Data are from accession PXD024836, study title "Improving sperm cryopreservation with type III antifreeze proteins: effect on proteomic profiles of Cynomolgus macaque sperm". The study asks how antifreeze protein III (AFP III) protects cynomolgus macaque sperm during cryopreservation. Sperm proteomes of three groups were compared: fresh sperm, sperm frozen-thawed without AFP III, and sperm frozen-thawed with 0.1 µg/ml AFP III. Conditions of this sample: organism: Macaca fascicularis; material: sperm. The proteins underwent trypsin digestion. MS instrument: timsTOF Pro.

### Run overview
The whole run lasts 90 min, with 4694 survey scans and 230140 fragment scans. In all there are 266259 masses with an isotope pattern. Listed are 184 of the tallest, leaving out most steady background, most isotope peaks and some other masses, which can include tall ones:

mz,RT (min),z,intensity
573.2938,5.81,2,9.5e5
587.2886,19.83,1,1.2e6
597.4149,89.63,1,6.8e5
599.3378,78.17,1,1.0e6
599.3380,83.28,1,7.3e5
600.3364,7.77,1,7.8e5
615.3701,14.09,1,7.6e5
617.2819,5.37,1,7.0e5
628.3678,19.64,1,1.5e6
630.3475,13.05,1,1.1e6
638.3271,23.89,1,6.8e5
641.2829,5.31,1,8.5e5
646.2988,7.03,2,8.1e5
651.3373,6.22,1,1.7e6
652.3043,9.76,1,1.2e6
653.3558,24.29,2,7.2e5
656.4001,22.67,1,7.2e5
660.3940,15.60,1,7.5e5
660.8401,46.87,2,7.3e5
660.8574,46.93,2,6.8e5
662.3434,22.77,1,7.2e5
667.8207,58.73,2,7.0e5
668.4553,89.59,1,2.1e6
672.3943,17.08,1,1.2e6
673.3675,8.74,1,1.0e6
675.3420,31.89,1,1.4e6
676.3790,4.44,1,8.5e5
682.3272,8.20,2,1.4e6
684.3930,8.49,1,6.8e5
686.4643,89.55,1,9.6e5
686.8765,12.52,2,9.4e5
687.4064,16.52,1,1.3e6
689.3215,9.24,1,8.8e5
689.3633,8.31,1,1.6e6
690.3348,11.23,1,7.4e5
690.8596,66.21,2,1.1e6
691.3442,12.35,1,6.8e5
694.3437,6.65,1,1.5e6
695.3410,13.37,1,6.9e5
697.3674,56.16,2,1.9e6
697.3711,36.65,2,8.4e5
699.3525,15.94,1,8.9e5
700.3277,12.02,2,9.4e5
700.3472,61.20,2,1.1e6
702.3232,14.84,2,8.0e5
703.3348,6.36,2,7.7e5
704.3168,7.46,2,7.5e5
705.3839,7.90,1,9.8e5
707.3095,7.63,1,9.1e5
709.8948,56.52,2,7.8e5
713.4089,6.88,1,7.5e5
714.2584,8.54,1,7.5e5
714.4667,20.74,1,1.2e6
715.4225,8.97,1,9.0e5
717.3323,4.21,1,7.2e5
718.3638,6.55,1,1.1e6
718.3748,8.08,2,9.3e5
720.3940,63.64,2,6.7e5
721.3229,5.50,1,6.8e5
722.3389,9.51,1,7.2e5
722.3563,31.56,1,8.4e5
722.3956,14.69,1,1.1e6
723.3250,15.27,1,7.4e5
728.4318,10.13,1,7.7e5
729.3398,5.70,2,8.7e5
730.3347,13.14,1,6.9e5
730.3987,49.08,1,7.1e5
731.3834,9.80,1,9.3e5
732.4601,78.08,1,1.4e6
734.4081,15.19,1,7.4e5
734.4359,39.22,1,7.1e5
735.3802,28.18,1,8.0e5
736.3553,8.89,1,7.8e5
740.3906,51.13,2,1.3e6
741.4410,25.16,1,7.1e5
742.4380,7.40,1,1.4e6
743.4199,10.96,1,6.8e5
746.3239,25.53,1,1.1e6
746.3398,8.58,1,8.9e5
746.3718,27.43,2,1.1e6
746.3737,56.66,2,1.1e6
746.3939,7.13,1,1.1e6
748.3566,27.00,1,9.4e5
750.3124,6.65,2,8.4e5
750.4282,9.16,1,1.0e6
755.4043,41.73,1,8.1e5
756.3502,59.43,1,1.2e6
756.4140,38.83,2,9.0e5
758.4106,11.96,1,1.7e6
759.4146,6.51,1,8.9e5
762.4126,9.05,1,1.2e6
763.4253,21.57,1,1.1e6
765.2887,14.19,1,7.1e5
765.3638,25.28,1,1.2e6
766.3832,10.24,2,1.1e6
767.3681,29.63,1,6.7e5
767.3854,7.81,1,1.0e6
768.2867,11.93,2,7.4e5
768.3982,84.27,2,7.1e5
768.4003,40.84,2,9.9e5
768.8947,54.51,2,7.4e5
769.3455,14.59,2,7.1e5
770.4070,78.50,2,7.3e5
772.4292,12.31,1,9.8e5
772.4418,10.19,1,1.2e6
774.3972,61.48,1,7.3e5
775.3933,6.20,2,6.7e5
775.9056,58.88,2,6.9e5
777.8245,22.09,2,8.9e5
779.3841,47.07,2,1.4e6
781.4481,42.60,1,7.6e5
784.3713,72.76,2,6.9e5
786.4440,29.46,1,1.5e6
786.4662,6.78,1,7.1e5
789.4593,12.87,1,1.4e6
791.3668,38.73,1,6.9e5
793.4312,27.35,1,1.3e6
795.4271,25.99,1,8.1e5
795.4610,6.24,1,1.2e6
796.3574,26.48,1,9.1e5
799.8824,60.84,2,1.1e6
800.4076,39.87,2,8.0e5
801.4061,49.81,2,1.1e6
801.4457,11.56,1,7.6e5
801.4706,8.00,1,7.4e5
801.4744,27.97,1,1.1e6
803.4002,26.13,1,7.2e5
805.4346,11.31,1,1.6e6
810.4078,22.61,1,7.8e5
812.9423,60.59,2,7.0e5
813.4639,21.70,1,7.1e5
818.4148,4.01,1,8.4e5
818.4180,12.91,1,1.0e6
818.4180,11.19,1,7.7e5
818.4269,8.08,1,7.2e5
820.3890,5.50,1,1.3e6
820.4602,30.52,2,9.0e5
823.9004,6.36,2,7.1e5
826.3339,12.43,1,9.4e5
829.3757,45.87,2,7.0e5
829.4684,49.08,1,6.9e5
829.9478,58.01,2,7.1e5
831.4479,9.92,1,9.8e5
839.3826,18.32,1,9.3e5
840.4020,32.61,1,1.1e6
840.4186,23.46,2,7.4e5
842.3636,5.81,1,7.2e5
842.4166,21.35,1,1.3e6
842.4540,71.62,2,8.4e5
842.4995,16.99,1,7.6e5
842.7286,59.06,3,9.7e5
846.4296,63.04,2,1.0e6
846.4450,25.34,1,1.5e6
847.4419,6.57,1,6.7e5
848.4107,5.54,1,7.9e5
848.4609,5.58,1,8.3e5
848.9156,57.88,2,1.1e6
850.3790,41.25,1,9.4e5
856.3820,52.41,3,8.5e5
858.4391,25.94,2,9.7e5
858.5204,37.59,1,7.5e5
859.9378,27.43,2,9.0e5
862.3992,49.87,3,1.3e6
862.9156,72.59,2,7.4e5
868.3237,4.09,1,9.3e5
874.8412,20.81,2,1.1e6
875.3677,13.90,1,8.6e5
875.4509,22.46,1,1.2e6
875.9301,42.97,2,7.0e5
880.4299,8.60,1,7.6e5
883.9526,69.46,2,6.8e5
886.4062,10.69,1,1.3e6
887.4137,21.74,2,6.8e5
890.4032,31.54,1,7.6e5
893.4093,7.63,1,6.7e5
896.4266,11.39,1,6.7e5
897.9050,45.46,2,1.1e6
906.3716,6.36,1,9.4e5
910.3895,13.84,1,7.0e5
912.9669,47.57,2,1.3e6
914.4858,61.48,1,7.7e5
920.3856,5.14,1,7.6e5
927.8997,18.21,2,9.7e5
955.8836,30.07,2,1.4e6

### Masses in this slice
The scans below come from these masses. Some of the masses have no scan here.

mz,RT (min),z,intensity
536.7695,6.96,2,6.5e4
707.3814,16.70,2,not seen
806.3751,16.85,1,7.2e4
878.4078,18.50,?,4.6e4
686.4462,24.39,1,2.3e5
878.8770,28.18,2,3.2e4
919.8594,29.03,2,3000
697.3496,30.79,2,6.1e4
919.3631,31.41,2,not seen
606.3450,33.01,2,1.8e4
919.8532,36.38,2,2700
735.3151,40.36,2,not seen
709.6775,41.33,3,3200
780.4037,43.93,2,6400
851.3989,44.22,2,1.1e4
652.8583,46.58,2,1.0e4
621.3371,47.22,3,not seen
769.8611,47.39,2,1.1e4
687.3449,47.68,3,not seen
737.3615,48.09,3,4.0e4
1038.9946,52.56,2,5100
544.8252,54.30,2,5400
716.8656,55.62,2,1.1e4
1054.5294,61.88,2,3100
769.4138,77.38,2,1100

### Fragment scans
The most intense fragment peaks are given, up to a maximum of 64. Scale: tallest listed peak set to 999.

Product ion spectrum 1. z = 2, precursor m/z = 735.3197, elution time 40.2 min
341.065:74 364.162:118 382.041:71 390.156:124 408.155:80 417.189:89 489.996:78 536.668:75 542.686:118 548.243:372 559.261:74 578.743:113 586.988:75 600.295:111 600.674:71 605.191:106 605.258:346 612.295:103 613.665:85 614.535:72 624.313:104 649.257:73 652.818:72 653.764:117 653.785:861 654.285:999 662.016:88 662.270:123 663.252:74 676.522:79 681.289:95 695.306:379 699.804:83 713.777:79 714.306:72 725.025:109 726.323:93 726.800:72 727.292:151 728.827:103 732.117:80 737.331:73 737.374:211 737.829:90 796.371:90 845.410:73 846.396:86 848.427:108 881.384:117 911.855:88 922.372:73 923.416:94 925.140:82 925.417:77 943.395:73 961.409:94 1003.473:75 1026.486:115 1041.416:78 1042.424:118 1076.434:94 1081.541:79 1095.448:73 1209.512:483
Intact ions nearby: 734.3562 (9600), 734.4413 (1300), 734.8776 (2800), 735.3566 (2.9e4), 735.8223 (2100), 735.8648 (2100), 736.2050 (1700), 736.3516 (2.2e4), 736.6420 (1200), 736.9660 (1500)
Candidates, best first:
#1 YPPAC(+57.02)WFPSC(+57.02)GK (confidence 90%)
Interpreted peaks: y3 (364.16), y5 (548.24), y6 (695.31), y7 (881.38), y8 (1041.42), y10 (1209.51), y10++ (605.26), y11++ (653.79), b7 (922.37), y9-NH3 (1095.45), p-H2O++ (726.32), p-NH3++ (726.80), internal PAC(+57.02)WF (662.27), y11++ isotope (654.29)

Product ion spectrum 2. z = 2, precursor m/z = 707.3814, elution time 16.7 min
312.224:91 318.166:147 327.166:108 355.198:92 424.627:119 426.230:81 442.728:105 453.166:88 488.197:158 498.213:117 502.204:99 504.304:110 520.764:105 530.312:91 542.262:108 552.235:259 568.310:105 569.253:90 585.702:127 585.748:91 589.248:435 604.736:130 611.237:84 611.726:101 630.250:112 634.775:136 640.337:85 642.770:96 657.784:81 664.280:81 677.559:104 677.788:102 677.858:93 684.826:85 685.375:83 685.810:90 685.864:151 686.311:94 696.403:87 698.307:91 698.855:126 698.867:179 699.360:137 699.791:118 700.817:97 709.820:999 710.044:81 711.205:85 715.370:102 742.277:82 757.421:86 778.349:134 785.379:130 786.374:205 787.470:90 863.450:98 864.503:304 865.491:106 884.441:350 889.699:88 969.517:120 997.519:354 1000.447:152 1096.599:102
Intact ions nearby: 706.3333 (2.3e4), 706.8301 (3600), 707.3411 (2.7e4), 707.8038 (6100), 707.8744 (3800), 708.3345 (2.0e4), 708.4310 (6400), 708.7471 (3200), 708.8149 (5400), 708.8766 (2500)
Candidates, best first:
#1 RTDDTPVVLVGNK (confidence 99%)
Interpreted peaks: b6 (686.31), b7 (785.38), b8 (884.44), b8++ (442.73), b10 (1096.60), b11-H2O++ (568.31)

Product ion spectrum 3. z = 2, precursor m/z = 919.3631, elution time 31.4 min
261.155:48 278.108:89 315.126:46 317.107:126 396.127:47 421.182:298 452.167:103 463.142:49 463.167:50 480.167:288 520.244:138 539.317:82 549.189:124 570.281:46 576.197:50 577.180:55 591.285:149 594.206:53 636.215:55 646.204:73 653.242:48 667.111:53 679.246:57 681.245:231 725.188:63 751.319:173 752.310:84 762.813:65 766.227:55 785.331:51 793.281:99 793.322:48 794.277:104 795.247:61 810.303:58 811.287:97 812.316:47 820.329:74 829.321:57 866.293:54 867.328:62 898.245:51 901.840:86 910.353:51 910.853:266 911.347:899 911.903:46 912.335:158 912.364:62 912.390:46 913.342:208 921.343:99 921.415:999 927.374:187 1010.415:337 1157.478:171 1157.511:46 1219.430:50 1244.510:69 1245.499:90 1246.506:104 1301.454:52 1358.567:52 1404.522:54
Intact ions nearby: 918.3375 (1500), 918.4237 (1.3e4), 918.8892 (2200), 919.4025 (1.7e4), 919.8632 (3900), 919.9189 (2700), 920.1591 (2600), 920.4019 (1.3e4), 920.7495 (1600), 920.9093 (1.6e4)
Candidates, best first:
#1 NSDYNSFVC(+57.02)C(+57.02)AVC(+57.02)NK (confidence 99%)
Interpreted peaks: y2 (261.16), y3 (421.18), y4 (520.24), y5 (591.29), y6 (751.32), y7 (911.35), y8 (1010.42), y9 (1157.48), y10 (1244.51), y11 (1358.57), b3 (317.11), b4 (480.17), b5 (594.21), b6 (681.25), b8 (927.37), y12-H2O++ (752.31), b4-NH3 (463.14), b5-H2O (576.20), b5-NH3 (577.18), b7-H2O (810.30), b7-NH3 (811.29), b11-NH3 (1301.45), a6 (653.24), p-H2O++ (910.35), p-NH3++ (910.85)

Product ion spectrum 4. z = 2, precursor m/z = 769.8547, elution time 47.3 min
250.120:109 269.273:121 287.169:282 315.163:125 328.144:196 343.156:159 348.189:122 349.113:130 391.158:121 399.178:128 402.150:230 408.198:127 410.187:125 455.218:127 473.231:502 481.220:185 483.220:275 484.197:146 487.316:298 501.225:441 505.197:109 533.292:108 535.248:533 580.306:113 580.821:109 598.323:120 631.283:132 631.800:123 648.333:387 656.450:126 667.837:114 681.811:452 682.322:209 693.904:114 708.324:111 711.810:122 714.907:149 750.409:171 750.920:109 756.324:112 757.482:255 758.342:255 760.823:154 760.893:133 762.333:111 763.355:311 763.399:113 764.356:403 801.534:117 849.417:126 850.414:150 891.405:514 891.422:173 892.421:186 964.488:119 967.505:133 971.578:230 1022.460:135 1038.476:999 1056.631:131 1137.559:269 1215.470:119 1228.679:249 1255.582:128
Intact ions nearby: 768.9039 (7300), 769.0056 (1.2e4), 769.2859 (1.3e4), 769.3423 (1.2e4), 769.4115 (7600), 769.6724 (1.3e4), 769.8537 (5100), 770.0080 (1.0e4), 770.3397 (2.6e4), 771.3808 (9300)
Candidates, best first:
#1 GTQDVFQDIQEMK (confidence 99%)
Interpreted peaks: y4 (535.25), y5 (648.33), y6 (763.36), y7 (891.42), y8 (1038.48), y9 (1137.56), b4 (402.15), b5 (501.23), y11-H2O++ (681.81), b5-H2O (483.22), b5-NH3 (484.20), b7-H2O (758.34), a5 (473.23), internal QDV (343.16), internal FQD (391.16), y7 isotope (892.42)

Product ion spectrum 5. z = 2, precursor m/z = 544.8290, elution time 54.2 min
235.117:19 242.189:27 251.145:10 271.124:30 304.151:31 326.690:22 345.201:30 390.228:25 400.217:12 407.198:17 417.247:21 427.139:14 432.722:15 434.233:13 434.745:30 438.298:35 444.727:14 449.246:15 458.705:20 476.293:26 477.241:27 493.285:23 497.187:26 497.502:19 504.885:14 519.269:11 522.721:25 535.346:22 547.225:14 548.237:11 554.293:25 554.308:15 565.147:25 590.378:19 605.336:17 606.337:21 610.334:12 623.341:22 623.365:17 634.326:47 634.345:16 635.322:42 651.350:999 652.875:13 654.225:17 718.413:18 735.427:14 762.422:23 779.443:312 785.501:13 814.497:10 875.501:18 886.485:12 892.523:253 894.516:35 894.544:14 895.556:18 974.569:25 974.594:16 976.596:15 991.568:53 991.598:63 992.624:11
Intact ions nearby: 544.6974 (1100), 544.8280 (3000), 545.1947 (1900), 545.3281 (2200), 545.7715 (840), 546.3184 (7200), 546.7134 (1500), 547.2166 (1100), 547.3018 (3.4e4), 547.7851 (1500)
Candidates, best first:
#1 PVLKPHLER (confidence 99%)
Interpreted peaks: y3 (417.25), y4 (554.31), y5 (651.35), y6 (779.44), y6++ (390.23), y7 (892.52), y8 (991.60), b4 (438.30), b7 (785.50), y3-NH3 (400.22), y5-NH3 (634.33), y6-NH3 (762.42), y7-NH3 (875.50), y8-NH3 (974.57), internal PH (235.12), internal LKPH (476.29), internal PHLE (477.24)

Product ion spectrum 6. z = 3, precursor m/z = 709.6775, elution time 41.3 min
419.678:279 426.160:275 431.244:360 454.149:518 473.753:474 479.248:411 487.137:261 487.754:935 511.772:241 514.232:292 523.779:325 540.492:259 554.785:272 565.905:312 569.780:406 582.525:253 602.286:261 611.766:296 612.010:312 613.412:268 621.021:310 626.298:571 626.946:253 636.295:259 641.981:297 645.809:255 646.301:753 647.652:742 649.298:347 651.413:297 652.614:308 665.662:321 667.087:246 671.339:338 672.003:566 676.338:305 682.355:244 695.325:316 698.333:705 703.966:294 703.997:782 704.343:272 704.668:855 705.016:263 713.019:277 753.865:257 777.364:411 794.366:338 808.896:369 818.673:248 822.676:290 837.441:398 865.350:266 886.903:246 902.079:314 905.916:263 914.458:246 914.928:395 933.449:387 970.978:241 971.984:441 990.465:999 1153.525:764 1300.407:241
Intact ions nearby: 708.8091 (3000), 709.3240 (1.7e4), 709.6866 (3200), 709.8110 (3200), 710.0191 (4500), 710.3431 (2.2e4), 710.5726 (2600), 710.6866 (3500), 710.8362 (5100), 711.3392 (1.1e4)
Candidates, best first:
#1 DALT(-18.01)QINVHYGGVQNLC(+57.02)SR (confidence 70%)
#2 D(-18.01)ALTQINVHYGGVQNLC(+57.02)SR (confidence 15%)
Same sequence; the site is what is uncertain.
Interpreted peaks (first sequence): y5 (649.30), y6 (777.36), y8 (933.45), y9 (990.47), y10 (1153.53), y11++ (645.81), y12++ (695.33), y14++ (808.90), y16++ (914.46), y17++ (970.98), y18+++ (671.34), b8 (837.44), b9++ (487.75), b12++ (626.30), y16-NH3++ (905.92), b9-NH3++ (479.25), p-NH3+++ (704.00)

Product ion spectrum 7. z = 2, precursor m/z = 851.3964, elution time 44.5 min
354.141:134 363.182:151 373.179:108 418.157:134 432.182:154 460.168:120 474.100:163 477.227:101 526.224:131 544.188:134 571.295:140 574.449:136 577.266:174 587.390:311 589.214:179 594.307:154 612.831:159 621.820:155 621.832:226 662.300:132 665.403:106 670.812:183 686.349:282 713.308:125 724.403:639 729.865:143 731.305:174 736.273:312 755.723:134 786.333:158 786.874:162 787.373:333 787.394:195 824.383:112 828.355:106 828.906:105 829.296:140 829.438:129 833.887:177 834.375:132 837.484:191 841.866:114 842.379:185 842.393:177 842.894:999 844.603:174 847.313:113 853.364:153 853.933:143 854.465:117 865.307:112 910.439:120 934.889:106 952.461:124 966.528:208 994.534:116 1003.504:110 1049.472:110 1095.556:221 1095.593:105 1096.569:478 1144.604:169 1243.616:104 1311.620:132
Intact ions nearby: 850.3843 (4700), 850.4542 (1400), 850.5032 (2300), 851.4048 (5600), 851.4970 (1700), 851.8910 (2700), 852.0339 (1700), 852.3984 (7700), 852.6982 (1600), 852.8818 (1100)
Candidates, best first:
#1 ENSEFEEIHEVIAR (confidence 99%)
Interpreted peaks: y6 (724.40), y7 (837.48), y8 (966.53), y9 (1095.59), y10++ (621.83), y11++ (686.35), y12++ (729.87), y13++ (786.87), b4 (460.17), b6 (736.27), b7 (865.31), y10-H2O++ (612.83), b5-H2O (589.21), b7-H2O (847.31), p-H2O++ (842.39), p-NH3++ (842.89)

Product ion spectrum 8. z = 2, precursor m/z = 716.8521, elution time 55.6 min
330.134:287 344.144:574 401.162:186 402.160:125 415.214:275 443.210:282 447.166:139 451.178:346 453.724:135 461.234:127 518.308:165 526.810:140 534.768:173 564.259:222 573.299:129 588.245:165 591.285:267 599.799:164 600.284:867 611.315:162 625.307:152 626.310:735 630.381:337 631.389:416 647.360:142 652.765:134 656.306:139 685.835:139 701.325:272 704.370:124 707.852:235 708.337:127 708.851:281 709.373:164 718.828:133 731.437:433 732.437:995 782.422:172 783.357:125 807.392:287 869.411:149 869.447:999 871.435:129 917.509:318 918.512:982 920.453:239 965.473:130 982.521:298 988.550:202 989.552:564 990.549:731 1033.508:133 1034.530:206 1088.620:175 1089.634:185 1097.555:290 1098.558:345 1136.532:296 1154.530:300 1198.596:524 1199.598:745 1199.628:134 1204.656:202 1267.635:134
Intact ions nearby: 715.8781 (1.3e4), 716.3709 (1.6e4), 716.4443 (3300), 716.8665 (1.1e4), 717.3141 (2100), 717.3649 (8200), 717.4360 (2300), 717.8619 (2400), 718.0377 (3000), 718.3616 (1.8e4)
Candidates, best first:
#1 AYTDLSRPYSLF (confidence 99%)
Interpreted peaks: y5 (626.31), y6 (782.42), y7 (869.45), y8 (982.52), y9 (1097.56), y10 (1198.60), y10++ (599.80), b4 (451.18), b5 (564.26), b7 (807.39), b10 (1154.53), b11 (1267.64), y10-NH3++ (591.29), b10-H2O (1136.53), b11-H2O++ (625.31), p-H2O++ (707.85), p-NH3++ (708.34), internal PYSL (461.23), y9 isotope (1098.56), y10 isotope (1199.60)

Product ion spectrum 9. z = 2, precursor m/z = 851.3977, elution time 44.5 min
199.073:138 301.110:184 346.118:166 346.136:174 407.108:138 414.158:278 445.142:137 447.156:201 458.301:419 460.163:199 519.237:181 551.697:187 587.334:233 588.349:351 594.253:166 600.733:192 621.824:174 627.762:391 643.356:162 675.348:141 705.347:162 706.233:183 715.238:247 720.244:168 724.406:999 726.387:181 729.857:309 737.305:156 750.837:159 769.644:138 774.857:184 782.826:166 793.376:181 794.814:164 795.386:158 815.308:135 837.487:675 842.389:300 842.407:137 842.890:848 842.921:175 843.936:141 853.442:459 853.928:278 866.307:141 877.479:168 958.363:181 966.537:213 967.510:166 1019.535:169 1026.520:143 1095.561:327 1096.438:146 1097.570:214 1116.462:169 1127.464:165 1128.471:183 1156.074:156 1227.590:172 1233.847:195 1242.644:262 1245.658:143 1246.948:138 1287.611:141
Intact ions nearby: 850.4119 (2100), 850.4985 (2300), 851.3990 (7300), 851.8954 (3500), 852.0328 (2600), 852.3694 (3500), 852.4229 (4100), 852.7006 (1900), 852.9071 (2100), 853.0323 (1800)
The same precursor as scan 7 and at about the same time. Shared peaks include that scan's b4, y6, y7, y8, y10++ and y12++.
Candidates, best first:
#1 ENSEFEEIHEVIAR (confidence 99%)
Interpreted peaks: y4 (458.30), y6 (724.41), y7 (837.49), y8 (966.54), y9 (1095.56), y10 (1242.64), y10++ (621.82), y12++ (729.86), b4 (460.16), p-H2O++ (842.41), p-NH3++ (842.89), internal FEEI (519.24)

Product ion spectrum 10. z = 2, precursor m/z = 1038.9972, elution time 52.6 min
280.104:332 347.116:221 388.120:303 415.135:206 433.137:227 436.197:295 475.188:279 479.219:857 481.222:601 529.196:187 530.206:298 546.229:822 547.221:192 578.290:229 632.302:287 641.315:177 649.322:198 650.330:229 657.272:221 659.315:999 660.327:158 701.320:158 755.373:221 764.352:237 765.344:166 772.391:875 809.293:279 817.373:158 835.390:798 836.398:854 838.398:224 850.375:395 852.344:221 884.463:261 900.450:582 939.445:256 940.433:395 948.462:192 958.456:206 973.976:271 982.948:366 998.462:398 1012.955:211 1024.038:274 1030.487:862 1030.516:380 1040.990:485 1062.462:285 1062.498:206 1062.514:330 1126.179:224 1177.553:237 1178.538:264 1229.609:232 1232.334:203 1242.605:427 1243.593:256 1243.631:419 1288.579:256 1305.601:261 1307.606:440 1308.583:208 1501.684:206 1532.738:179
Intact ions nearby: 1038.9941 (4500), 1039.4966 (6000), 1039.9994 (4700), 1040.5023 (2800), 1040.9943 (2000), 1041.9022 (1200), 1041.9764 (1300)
Candidates, best first:
#1 ISC(+57.02)NALLQDNIADAVTC(+57.02)AK (confidence 99%)
Interpreted peaks: y4 (479.22), y5 (578.29), y6 (649.32), y7 (764.35), y8 (835.39), y9 (948.46), y10 (1062.51), y11 (1177.55), y12 (1305.60), b4 (475.19), b5 (546.23), b6 (659.32), b7 (772.39), b8 (900.45), b11 (1242.61), y6-NH3 (632.30), y8-H2O (817.37), y12-NH3 (1288.58), y13-NH3++ (701.32), b5-NH3 (529.20), b6-H2O (641.32), b7-NH3 (755.37), b9-NH3 (998.46), p-NH3++ (1030.49), y8 isotope (836.40)

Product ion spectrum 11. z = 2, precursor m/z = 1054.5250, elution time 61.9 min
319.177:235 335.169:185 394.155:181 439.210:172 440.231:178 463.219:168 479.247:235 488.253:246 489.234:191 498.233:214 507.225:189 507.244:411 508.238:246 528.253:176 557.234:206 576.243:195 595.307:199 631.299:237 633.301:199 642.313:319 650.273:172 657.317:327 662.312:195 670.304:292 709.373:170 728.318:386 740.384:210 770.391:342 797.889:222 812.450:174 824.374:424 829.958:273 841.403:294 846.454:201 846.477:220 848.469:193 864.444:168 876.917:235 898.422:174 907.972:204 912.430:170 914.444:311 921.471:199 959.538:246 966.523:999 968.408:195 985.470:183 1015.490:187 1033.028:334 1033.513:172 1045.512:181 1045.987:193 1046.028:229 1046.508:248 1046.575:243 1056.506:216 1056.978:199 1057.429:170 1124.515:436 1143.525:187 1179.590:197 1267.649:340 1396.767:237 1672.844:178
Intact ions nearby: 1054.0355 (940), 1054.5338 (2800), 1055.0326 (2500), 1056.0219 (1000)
Candidates, best first:
#1 LETYYK(+43.01)ATEPVIAFYEK (confidence 40%)
Interpreted peaks: y3 (439.21), y5 (657.32), y6 (770.39), y8 (966.52), y11 (1267.65), b4 (507.24), b5 (670.30), b6 (841.40), b7 (912.43), y10-NH3 (1179.59), b4-H2O (489.23), b6-NH3 (824.37), b8-H2O++ (498.23), b9-H2O (1124.52), a4 (479.25), a5 (642.31), p-H2O++ (1045.51), p-NH3++ (1046.03), internal ETY (394.16)

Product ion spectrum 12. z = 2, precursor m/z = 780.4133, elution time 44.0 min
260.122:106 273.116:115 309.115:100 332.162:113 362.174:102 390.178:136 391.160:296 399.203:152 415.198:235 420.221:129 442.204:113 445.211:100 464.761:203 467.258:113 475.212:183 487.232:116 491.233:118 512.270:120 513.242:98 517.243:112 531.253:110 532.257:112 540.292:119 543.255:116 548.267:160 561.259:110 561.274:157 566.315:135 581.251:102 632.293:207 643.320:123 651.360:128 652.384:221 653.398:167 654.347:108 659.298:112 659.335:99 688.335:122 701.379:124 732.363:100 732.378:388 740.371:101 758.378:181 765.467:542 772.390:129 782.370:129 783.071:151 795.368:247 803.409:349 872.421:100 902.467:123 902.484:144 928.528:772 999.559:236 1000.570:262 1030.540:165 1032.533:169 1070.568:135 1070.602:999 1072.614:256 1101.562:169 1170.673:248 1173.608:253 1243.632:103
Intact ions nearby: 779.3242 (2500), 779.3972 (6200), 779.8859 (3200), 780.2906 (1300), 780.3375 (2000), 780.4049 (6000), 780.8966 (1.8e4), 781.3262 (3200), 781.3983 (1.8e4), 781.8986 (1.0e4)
Candidates, best first:
#1 SATMVAAYLIQVHR (confidence 99%)
Interpreted peaks: y5 (652.38), y6 (765.47), y7 (928.53), y7++ (464.76), y8 (999.56), y9 (1070.60), y12++ (701.38), b3 (260.12), b4 (391.16), b6 (561.27), b7 (632.29), b8 (795.37), b6-H2O (543.26), internal TMV (332.16), y8 isotope (1000.57)
Probable second peptide in the scan: SVMAAAQVAGLNC(+57.02)LR (2+, m/z 780.90): b6 (531.25), y6 (732.38), b8 (758.38), y7 (803.41), y8 (902.48), y9 (1030.54)

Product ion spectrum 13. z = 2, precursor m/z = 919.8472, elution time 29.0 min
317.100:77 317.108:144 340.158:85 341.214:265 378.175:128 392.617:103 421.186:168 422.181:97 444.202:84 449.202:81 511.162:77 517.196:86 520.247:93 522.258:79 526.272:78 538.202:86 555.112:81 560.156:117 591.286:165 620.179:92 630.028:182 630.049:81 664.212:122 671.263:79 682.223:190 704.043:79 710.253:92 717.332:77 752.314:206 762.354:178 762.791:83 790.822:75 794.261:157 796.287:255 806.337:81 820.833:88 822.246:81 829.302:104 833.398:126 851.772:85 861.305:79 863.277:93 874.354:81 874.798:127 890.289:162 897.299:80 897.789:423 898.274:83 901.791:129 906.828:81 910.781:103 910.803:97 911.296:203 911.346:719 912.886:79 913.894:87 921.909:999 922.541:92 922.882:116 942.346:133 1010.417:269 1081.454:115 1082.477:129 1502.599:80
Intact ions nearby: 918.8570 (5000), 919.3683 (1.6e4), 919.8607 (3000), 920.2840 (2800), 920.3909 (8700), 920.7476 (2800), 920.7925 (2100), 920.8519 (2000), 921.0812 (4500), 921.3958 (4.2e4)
Against scan 3, the neutral mass is about 0.97 Da heavier. Shared peaks include that scan's b3, y3, y4, y5, y7 and y8. Moved by the same mass: scan 3's b6 to 682.22.
Candidates, best first:
#1 NSDYN(+0.98)SFVC(+57.02)C(+57.02)AVC(+57.02)NK (confidence 70%)
#2 N(+0.98)SDYNSFVC(+57.02)C(+57.02)AVC(+57.02)NK (confidence 25%)
Same sequence; the site is what is uncertain.
Interpreted peaks (first sequence): y3 (421.19), y4 (520.25), y5 (591.29), y7 (911.35), y8 (1010.42), b3 (317.11), b6 (682.22), b7 (829.30), y11-H2O++ (671.26), b6-H2O (664.21), internal N(+0.98)SFV (449.20)

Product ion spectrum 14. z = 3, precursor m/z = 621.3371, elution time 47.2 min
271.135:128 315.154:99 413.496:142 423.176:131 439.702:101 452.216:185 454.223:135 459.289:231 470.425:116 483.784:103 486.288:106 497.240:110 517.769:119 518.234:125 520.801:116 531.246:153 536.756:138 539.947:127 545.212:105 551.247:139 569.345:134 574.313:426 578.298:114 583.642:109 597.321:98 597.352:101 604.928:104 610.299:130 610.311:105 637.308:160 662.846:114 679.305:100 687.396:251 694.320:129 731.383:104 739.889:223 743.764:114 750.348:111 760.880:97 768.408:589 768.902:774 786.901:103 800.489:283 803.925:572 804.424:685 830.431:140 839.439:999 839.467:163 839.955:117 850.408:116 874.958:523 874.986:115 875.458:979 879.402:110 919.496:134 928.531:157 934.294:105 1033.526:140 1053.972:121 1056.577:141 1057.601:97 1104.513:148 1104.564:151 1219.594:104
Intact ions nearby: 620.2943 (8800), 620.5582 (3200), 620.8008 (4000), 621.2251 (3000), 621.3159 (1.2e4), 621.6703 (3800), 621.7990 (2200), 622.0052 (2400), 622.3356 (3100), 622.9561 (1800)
Candidates, best first:
#1 LAAAGGVEHQQLLDLAQK (confidence 99%)
Interpreted peaks: y4 (459.29), y5 (574.31), y6 (687.40), y7 (800.49), y8 (928.53), y9 (1056.58), y10++ (597.32), y13++ (739.89), y14++ (768.41), y15++ (803.93), y16++ (839.44), y17++ (874.96), y17+++ (583.64), y13-NH3++ (731.38), y16-H2O++ (830.43), internal AAAG (271.14), y15++ isotope (804.42), y17++ isotope (875.46)

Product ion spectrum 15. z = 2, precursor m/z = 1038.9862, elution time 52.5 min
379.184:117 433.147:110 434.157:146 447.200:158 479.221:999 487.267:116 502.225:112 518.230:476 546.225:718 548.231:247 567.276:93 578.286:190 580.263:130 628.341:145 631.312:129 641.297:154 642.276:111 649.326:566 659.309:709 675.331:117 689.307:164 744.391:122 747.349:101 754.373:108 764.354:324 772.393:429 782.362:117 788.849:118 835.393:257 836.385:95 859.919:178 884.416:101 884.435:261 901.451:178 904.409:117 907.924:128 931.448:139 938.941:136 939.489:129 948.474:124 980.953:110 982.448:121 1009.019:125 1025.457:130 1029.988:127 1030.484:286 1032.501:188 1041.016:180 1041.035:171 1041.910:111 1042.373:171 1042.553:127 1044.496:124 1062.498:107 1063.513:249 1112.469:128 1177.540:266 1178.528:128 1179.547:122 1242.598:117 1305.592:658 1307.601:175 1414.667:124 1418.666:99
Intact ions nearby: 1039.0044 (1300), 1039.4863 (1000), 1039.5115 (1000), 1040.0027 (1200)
Same precursor as scan 10 and at about the same time. The peaks in common include that scan's y5, y6, y7, y8, y9, y10, y11 and y12.
Candidates, best first:
#1 ISC(+57.02)NALLQDNIADAVTC(+57.02)AK (confidence 90%)
Interpreted peaks: y4 (479.22), y5 (578.29), y6 (649.33), y7 (764.35), y8 (835.39), y9 (948.47), y10 (1062.50), y11 (1177.54), y12 (1305.59), y13 (1418.67), y17++ (938.94), y18++ (982.45), b5 (546.23), b6 (659.31), b7 (772.39), b11 (1242.60), y6-H2O (631.31), y9-NH3 (931.45), y10-H2O (1044.50), y11-H2O++ (580.26), b6-H2O (641.30), b6-NH3 (642.28), b7-H2O (754.37), b10-NH3 (1112.47), a5 (518.23), p-H2O++ (1029.99), p-NH3++ (1030.48), internal SC(+57.02)NA (433.15)

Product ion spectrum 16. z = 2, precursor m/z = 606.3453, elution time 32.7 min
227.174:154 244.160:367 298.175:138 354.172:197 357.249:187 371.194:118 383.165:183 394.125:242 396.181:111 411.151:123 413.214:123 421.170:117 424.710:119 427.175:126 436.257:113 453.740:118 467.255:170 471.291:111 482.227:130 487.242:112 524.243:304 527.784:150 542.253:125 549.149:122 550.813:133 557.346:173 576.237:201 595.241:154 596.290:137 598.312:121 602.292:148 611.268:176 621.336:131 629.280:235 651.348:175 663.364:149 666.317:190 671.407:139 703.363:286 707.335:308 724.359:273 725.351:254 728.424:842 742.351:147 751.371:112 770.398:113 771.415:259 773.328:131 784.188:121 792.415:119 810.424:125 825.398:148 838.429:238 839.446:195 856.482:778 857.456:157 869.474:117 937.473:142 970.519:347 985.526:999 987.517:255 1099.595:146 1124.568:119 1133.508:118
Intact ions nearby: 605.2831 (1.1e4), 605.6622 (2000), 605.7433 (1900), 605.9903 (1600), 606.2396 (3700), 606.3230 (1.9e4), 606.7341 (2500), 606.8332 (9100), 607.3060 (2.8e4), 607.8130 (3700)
Candidates, best first:
#1 LLEQGNISIPK (confidence 99%)
Interpreted peaks: y3 (357.25), y6 (671.41), y7 (728.42), y8 (856.48), y9 (985.53), b2 (227.17), y8-NH3 (839.45), b4-NH3 (467.26), b8-NH3 (838.43), internal SIP (298.18), internal QGNI (413.21)

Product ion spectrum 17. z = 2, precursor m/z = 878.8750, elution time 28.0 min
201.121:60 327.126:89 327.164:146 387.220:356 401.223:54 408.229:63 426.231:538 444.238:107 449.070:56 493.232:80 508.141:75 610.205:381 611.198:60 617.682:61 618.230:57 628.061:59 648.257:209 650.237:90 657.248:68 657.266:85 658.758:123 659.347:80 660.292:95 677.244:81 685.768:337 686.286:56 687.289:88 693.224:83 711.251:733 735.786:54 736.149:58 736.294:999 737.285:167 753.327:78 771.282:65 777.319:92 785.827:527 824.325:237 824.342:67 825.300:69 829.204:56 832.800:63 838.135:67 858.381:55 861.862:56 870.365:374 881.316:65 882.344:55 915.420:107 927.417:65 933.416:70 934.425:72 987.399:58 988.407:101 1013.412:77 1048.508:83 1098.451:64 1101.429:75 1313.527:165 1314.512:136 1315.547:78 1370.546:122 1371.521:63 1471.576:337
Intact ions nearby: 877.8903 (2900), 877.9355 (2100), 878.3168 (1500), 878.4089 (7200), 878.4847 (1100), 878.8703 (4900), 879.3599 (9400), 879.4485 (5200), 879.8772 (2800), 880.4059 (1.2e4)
Candidates, best first:
#1 SVVTGPDNYITC(+57.02)C(+57.02)DR (confidence 99%)
Interpreted peaks: y4 (610.21), y5 (711.25), y6 (824.34), y7 (987.40), y8 (1101.43), y10 (1313.53), y10++ (657.27), y11 (1370.55), y11++ (685.77), y12 (1471.58), y12++ (736.29), y13++ (785.83), b4 (387.22), b5 (444.24), b9 (933.42), y10-H2O++ (648.26), y11-NH3++ (677.24), y13-NH3++ (777.32), b5-H2O (426.23), b8-NH3 (753.33), b9-H2O (915.42), p-NH3++ (870.37), internal VT (201.12), internal PDN (327.13), b9 isotope (934.43)

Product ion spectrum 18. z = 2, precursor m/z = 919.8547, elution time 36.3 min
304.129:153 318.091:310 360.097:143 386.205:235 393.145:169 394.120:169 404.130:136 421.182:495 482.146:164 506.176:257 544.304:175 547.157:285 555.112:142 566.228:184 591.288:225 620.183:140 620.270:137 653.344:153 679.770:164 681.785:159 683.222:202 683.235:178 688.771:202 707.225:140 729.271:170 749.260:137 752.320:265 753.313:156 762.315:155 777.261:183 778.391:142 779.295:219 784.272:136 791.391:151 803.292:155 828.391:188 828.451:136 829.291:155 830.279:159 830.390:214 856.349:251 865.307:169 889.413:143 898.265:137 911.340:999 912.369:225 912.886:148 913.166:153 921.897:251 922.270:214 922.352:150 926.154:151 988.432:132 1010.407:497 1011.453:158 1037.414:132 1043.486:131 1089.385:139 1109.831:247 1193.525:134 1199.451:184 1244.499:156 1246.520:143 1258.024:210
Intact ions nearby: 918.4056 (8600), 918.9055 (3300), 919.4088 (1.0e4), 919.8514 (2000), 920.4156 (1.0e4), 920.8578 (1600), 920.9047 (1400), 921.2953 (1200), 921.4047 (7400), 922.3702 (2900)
Compared with scan 3, the neutral mass is about 0.98 Da heavier. The peaks in common include scan 3's y3, y5, y7, y8 and y10. Shifted by that mass: that scan's b3 to 318.09.
Candidates, best first:
#1 N(+0.98)SDYNSFVC(+57.02)C(+57.02)AVC(+57.02)NK (confidence 65%)
#2 NSDYN(+0.98)SFVC(+57.02)C(+57.02)AVC(+57.02)NK (confidence 10%)
Same sequence; the site is what is uncertain.
Interpreted peaks (first sequence): y3 (421.18), y5 (591.29), y7 (911.34), y8 (1010.41), y10 (1244.50), y11++ (679.77), b3 (318.09), b7 (829.29)

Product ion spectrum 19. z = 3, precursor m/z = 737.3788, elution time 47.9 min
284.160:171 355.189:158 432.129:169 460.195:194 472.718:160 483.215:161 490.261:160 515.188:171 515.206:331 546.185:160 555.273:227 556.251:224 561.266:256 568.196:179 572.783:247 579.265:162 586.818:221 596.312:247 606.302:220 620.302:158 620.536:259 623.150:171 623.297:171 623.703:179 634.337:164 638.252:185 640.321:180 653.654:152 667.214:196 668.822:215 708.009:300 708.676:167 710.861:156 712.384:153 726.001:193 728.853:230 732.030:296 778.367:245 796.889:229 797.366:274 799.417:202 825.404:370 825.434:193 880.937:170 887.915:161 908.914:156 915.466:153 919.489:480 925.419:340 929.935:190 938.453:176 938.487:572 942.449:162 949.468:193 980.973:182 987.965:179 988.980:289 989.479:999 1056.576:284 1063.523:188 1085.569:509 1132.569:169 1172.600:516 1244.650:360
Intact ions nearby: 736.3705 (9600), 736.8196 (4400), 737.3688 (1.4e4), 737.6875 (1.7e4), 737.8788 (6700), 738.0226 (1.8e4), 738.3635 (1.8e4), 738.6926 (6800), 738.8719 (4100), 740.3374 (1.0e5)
Candidates, best first: no confident match

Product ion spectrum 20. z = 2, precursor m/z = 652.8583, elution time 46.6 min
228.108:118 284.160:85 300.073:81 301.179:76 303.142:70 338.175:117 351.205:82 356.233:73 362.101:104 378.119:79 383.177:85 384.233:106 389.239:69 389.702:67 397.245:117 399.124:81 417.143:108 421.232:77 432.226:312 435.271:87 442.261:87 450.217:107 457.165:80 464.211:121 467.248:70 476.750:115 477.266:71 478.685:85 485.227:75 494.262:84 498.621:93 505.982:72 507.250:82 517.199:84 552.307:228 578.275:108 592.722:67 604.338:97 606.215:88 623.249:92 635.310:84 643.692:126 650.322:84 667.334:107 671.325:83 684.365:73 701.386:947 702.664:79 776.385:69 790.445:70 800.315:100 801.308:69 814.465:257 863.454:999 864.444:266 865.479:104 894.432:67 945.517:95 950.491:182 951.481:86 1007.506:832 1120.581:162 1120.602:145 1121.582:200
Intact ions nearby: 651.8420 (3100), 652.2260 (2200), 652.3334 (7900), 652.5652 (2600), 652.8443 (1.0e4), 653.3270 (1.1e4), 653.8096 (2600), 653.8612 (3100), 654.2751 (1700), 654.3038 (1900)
Candidates, best first:
#1 ALIGSPVDLTYR (confidence 99%)
Interpreted peaks: y2 (338.18), y4 (552.31), y5 (667.33), y7 (863.45), y7++ (432.23), y8 (950.49), y9 (1007.51), y10 (1120.58), b5 (442.26), y10 isotope (1121.58)

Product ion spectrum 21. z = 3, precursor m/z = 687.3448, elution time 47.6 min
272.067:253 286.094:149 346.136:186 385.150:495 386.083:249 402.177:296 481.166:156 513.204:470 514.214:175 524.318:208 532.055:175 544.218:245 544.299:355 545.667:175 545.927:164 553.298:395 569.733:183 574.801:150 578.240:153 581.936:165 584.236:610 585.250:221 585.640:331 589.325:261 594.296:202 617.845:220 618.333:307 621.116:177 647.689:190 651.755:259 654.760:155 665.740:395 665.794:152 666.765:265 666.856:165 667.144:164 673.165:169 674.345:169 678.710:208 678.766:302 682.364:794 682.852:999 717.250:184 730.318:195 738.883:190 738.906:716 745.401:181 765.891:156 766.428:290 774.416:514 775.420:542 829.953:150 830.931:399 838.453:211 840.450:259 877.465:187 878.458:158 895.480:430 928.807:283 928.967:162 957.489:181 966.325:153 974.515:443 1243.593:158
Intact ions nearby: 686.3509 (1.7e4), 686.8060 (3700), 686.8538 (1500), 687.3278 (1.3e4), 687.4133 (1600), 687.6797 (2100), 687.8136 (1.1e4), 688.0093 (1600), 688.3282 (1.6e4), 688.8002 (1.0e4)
Candidates, best first:
#1 (-18.01)-EC(+57.02)LQALEFLHANQVIHR (confidence 75%)
Interpreted peaks: y4 (524.32), y6 (766.43), y8 (974.52), y9++ (544.30), y10++ (617.85), y11++ (682.36), y12++ (738.91), y13++ (774.42), y14++ (838.45), b2 (272.07), b3 (385.15), b4 (513.20), b5 (584.24), y8-NH3 (957.49), y13-NH3++ (765.89), y14-NH3++ (829.95), internal C(+57.02)LQ (402.18)

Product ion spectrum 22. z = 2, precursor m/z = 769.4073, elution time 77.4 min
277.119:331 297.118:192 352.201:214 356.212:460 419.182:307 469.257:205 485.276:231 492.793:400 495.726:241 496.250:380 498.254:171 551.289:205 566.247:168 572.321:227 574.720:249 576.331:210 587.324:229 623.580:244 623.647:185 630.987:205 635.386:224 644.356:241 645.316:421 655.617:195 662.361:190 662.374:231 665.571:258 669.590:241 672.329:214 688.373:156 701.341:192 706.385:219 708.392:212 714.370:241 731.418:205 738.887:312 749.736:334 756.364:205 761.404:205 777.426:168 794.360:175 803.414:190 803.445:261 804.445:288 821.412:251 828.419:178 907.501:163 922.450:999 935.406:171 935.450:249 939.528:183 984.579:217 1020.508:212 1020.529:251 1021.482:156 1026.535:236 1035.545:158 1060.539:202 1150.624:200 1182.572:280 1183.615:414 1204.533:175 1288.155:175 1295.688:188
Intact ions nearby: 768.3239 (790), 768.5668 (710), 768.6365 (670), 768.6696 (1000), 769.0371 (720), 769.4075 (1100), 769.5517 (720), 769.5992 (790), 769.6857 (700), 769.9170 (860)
Candidates, best first:
#1 ELIFLTDPIFSSR (confidence 99%)
Interpreted peaks: y4 (496.25), y6 (706.39), y7 (821.41), y8 (922.45), y9 (1035.55), y11 (1295.69), b3 (356.21), y6-H2O (688.37), y7-H2O (803.41), b4-H2O (485.28)

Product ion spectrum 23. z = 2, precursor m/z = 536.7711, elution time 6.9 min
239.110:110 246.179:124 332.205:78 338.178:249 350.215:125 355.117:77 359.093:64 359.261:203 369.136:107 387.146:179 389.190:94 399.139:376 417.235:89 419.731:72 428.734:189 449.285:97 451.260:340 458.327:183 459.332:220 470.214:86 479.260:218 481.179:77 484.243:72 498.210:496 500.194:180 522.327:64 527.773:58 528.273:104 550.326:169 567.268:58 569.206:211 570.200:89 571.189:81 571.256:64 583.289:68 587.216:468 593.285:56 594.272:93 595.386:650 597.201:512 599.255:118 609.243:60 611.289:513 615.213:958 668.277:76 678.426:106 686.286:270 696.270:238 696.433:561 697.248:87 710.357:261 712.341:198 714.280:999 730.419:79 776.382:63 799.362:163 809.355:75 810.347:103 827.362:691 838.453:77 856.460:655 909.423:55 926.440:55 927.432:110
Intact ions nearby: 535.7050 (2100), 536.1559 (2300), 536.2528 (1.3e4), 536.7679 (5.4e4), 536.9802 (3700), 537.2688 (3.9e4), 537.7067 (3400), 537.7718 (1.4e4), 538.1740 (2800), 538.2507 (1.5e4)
Candidates, best first:
#1 DTC(+57.02)THVLVK (confidence 99%)
Interpreted peaks: y2 (246.18), y3 (359.26), y4 (458.33), y5 (595.39), y6 (696.43), y7 (856.46), y7++ (428.73), y8++ (479.26), b5 (615.21), b6 (714.28), b7 (827.36), y6-H2O (678.43), y7-H2O (838.45), y7-H2O++ (419.73), b5-H2O (597.20), b6-H2O (696.27), b7-H2O (809.36), a5 (587.22), a6 (686.29), internal TH (239.11), internal THV (338.18), internal HVL (350.22), internal C(+57.02)TH (399.14), internal HVLV (449.29), internal THVL (451.26), internal C(+57.02)THV (498.21)

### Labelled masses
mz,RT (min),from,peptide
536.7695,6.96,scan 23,DTC(+57.02)THVLVK
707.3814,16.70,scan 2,RTDDTPVVLVGNK
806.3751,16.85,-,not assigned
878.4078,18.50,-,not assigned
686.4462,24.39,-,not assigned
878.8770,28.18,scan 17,SVVTGPDNYITC(+57.02)C(+57.02)DR
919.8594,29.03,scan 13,NSDYN(+0.98)SFVC(+57.02)C(+57.02)AVC(+57.02)NK (site uncertain)
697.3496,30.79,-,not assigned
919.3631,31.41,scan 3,NSDYNSFVC(+57.02)C(+57.02)AVC(+57.02)NK
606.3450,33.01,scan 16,LLEQGNISIPK
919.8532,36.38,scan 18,N(+0.98)SDYNSFVC(+57.02)C(+57.02)AVC(+57.02)NK (uncertain)
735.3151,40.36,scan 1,YPPAC(+57.02)WFPSC(+57.02)GK
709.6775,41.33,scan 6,DALT(-18.01)QINVHYGGVQNLC(+57.02)SR (site uncertain)
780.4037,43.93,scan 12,SATMVAAYLIQVHR
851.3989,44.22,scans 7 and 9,ENSEFEEIHEVIAR
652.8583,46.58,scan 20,ALIGSPVDLTYR
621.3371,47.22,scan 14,LAAAGGVEHQQLLDLAQK
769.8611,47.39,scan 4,GTQDVFQDIQEMK
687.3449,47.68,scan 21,(-18.01)-EC(+57.02)LQALEFLHANQVIHR (uncertain)
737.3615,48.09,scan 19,not assigned
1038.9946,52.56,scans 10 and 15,ISC(+57.02)NALLQDNIADAVTC(+57.02)AK
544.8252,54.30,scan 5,PVLKPHLER
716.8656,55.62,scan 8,AYTDLSRPYSLF
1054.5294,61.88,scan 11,LETYYK(+43.01)ATEPVIAFYEK (only a guess)
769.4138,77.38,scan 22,ELIFLTDPIFSSR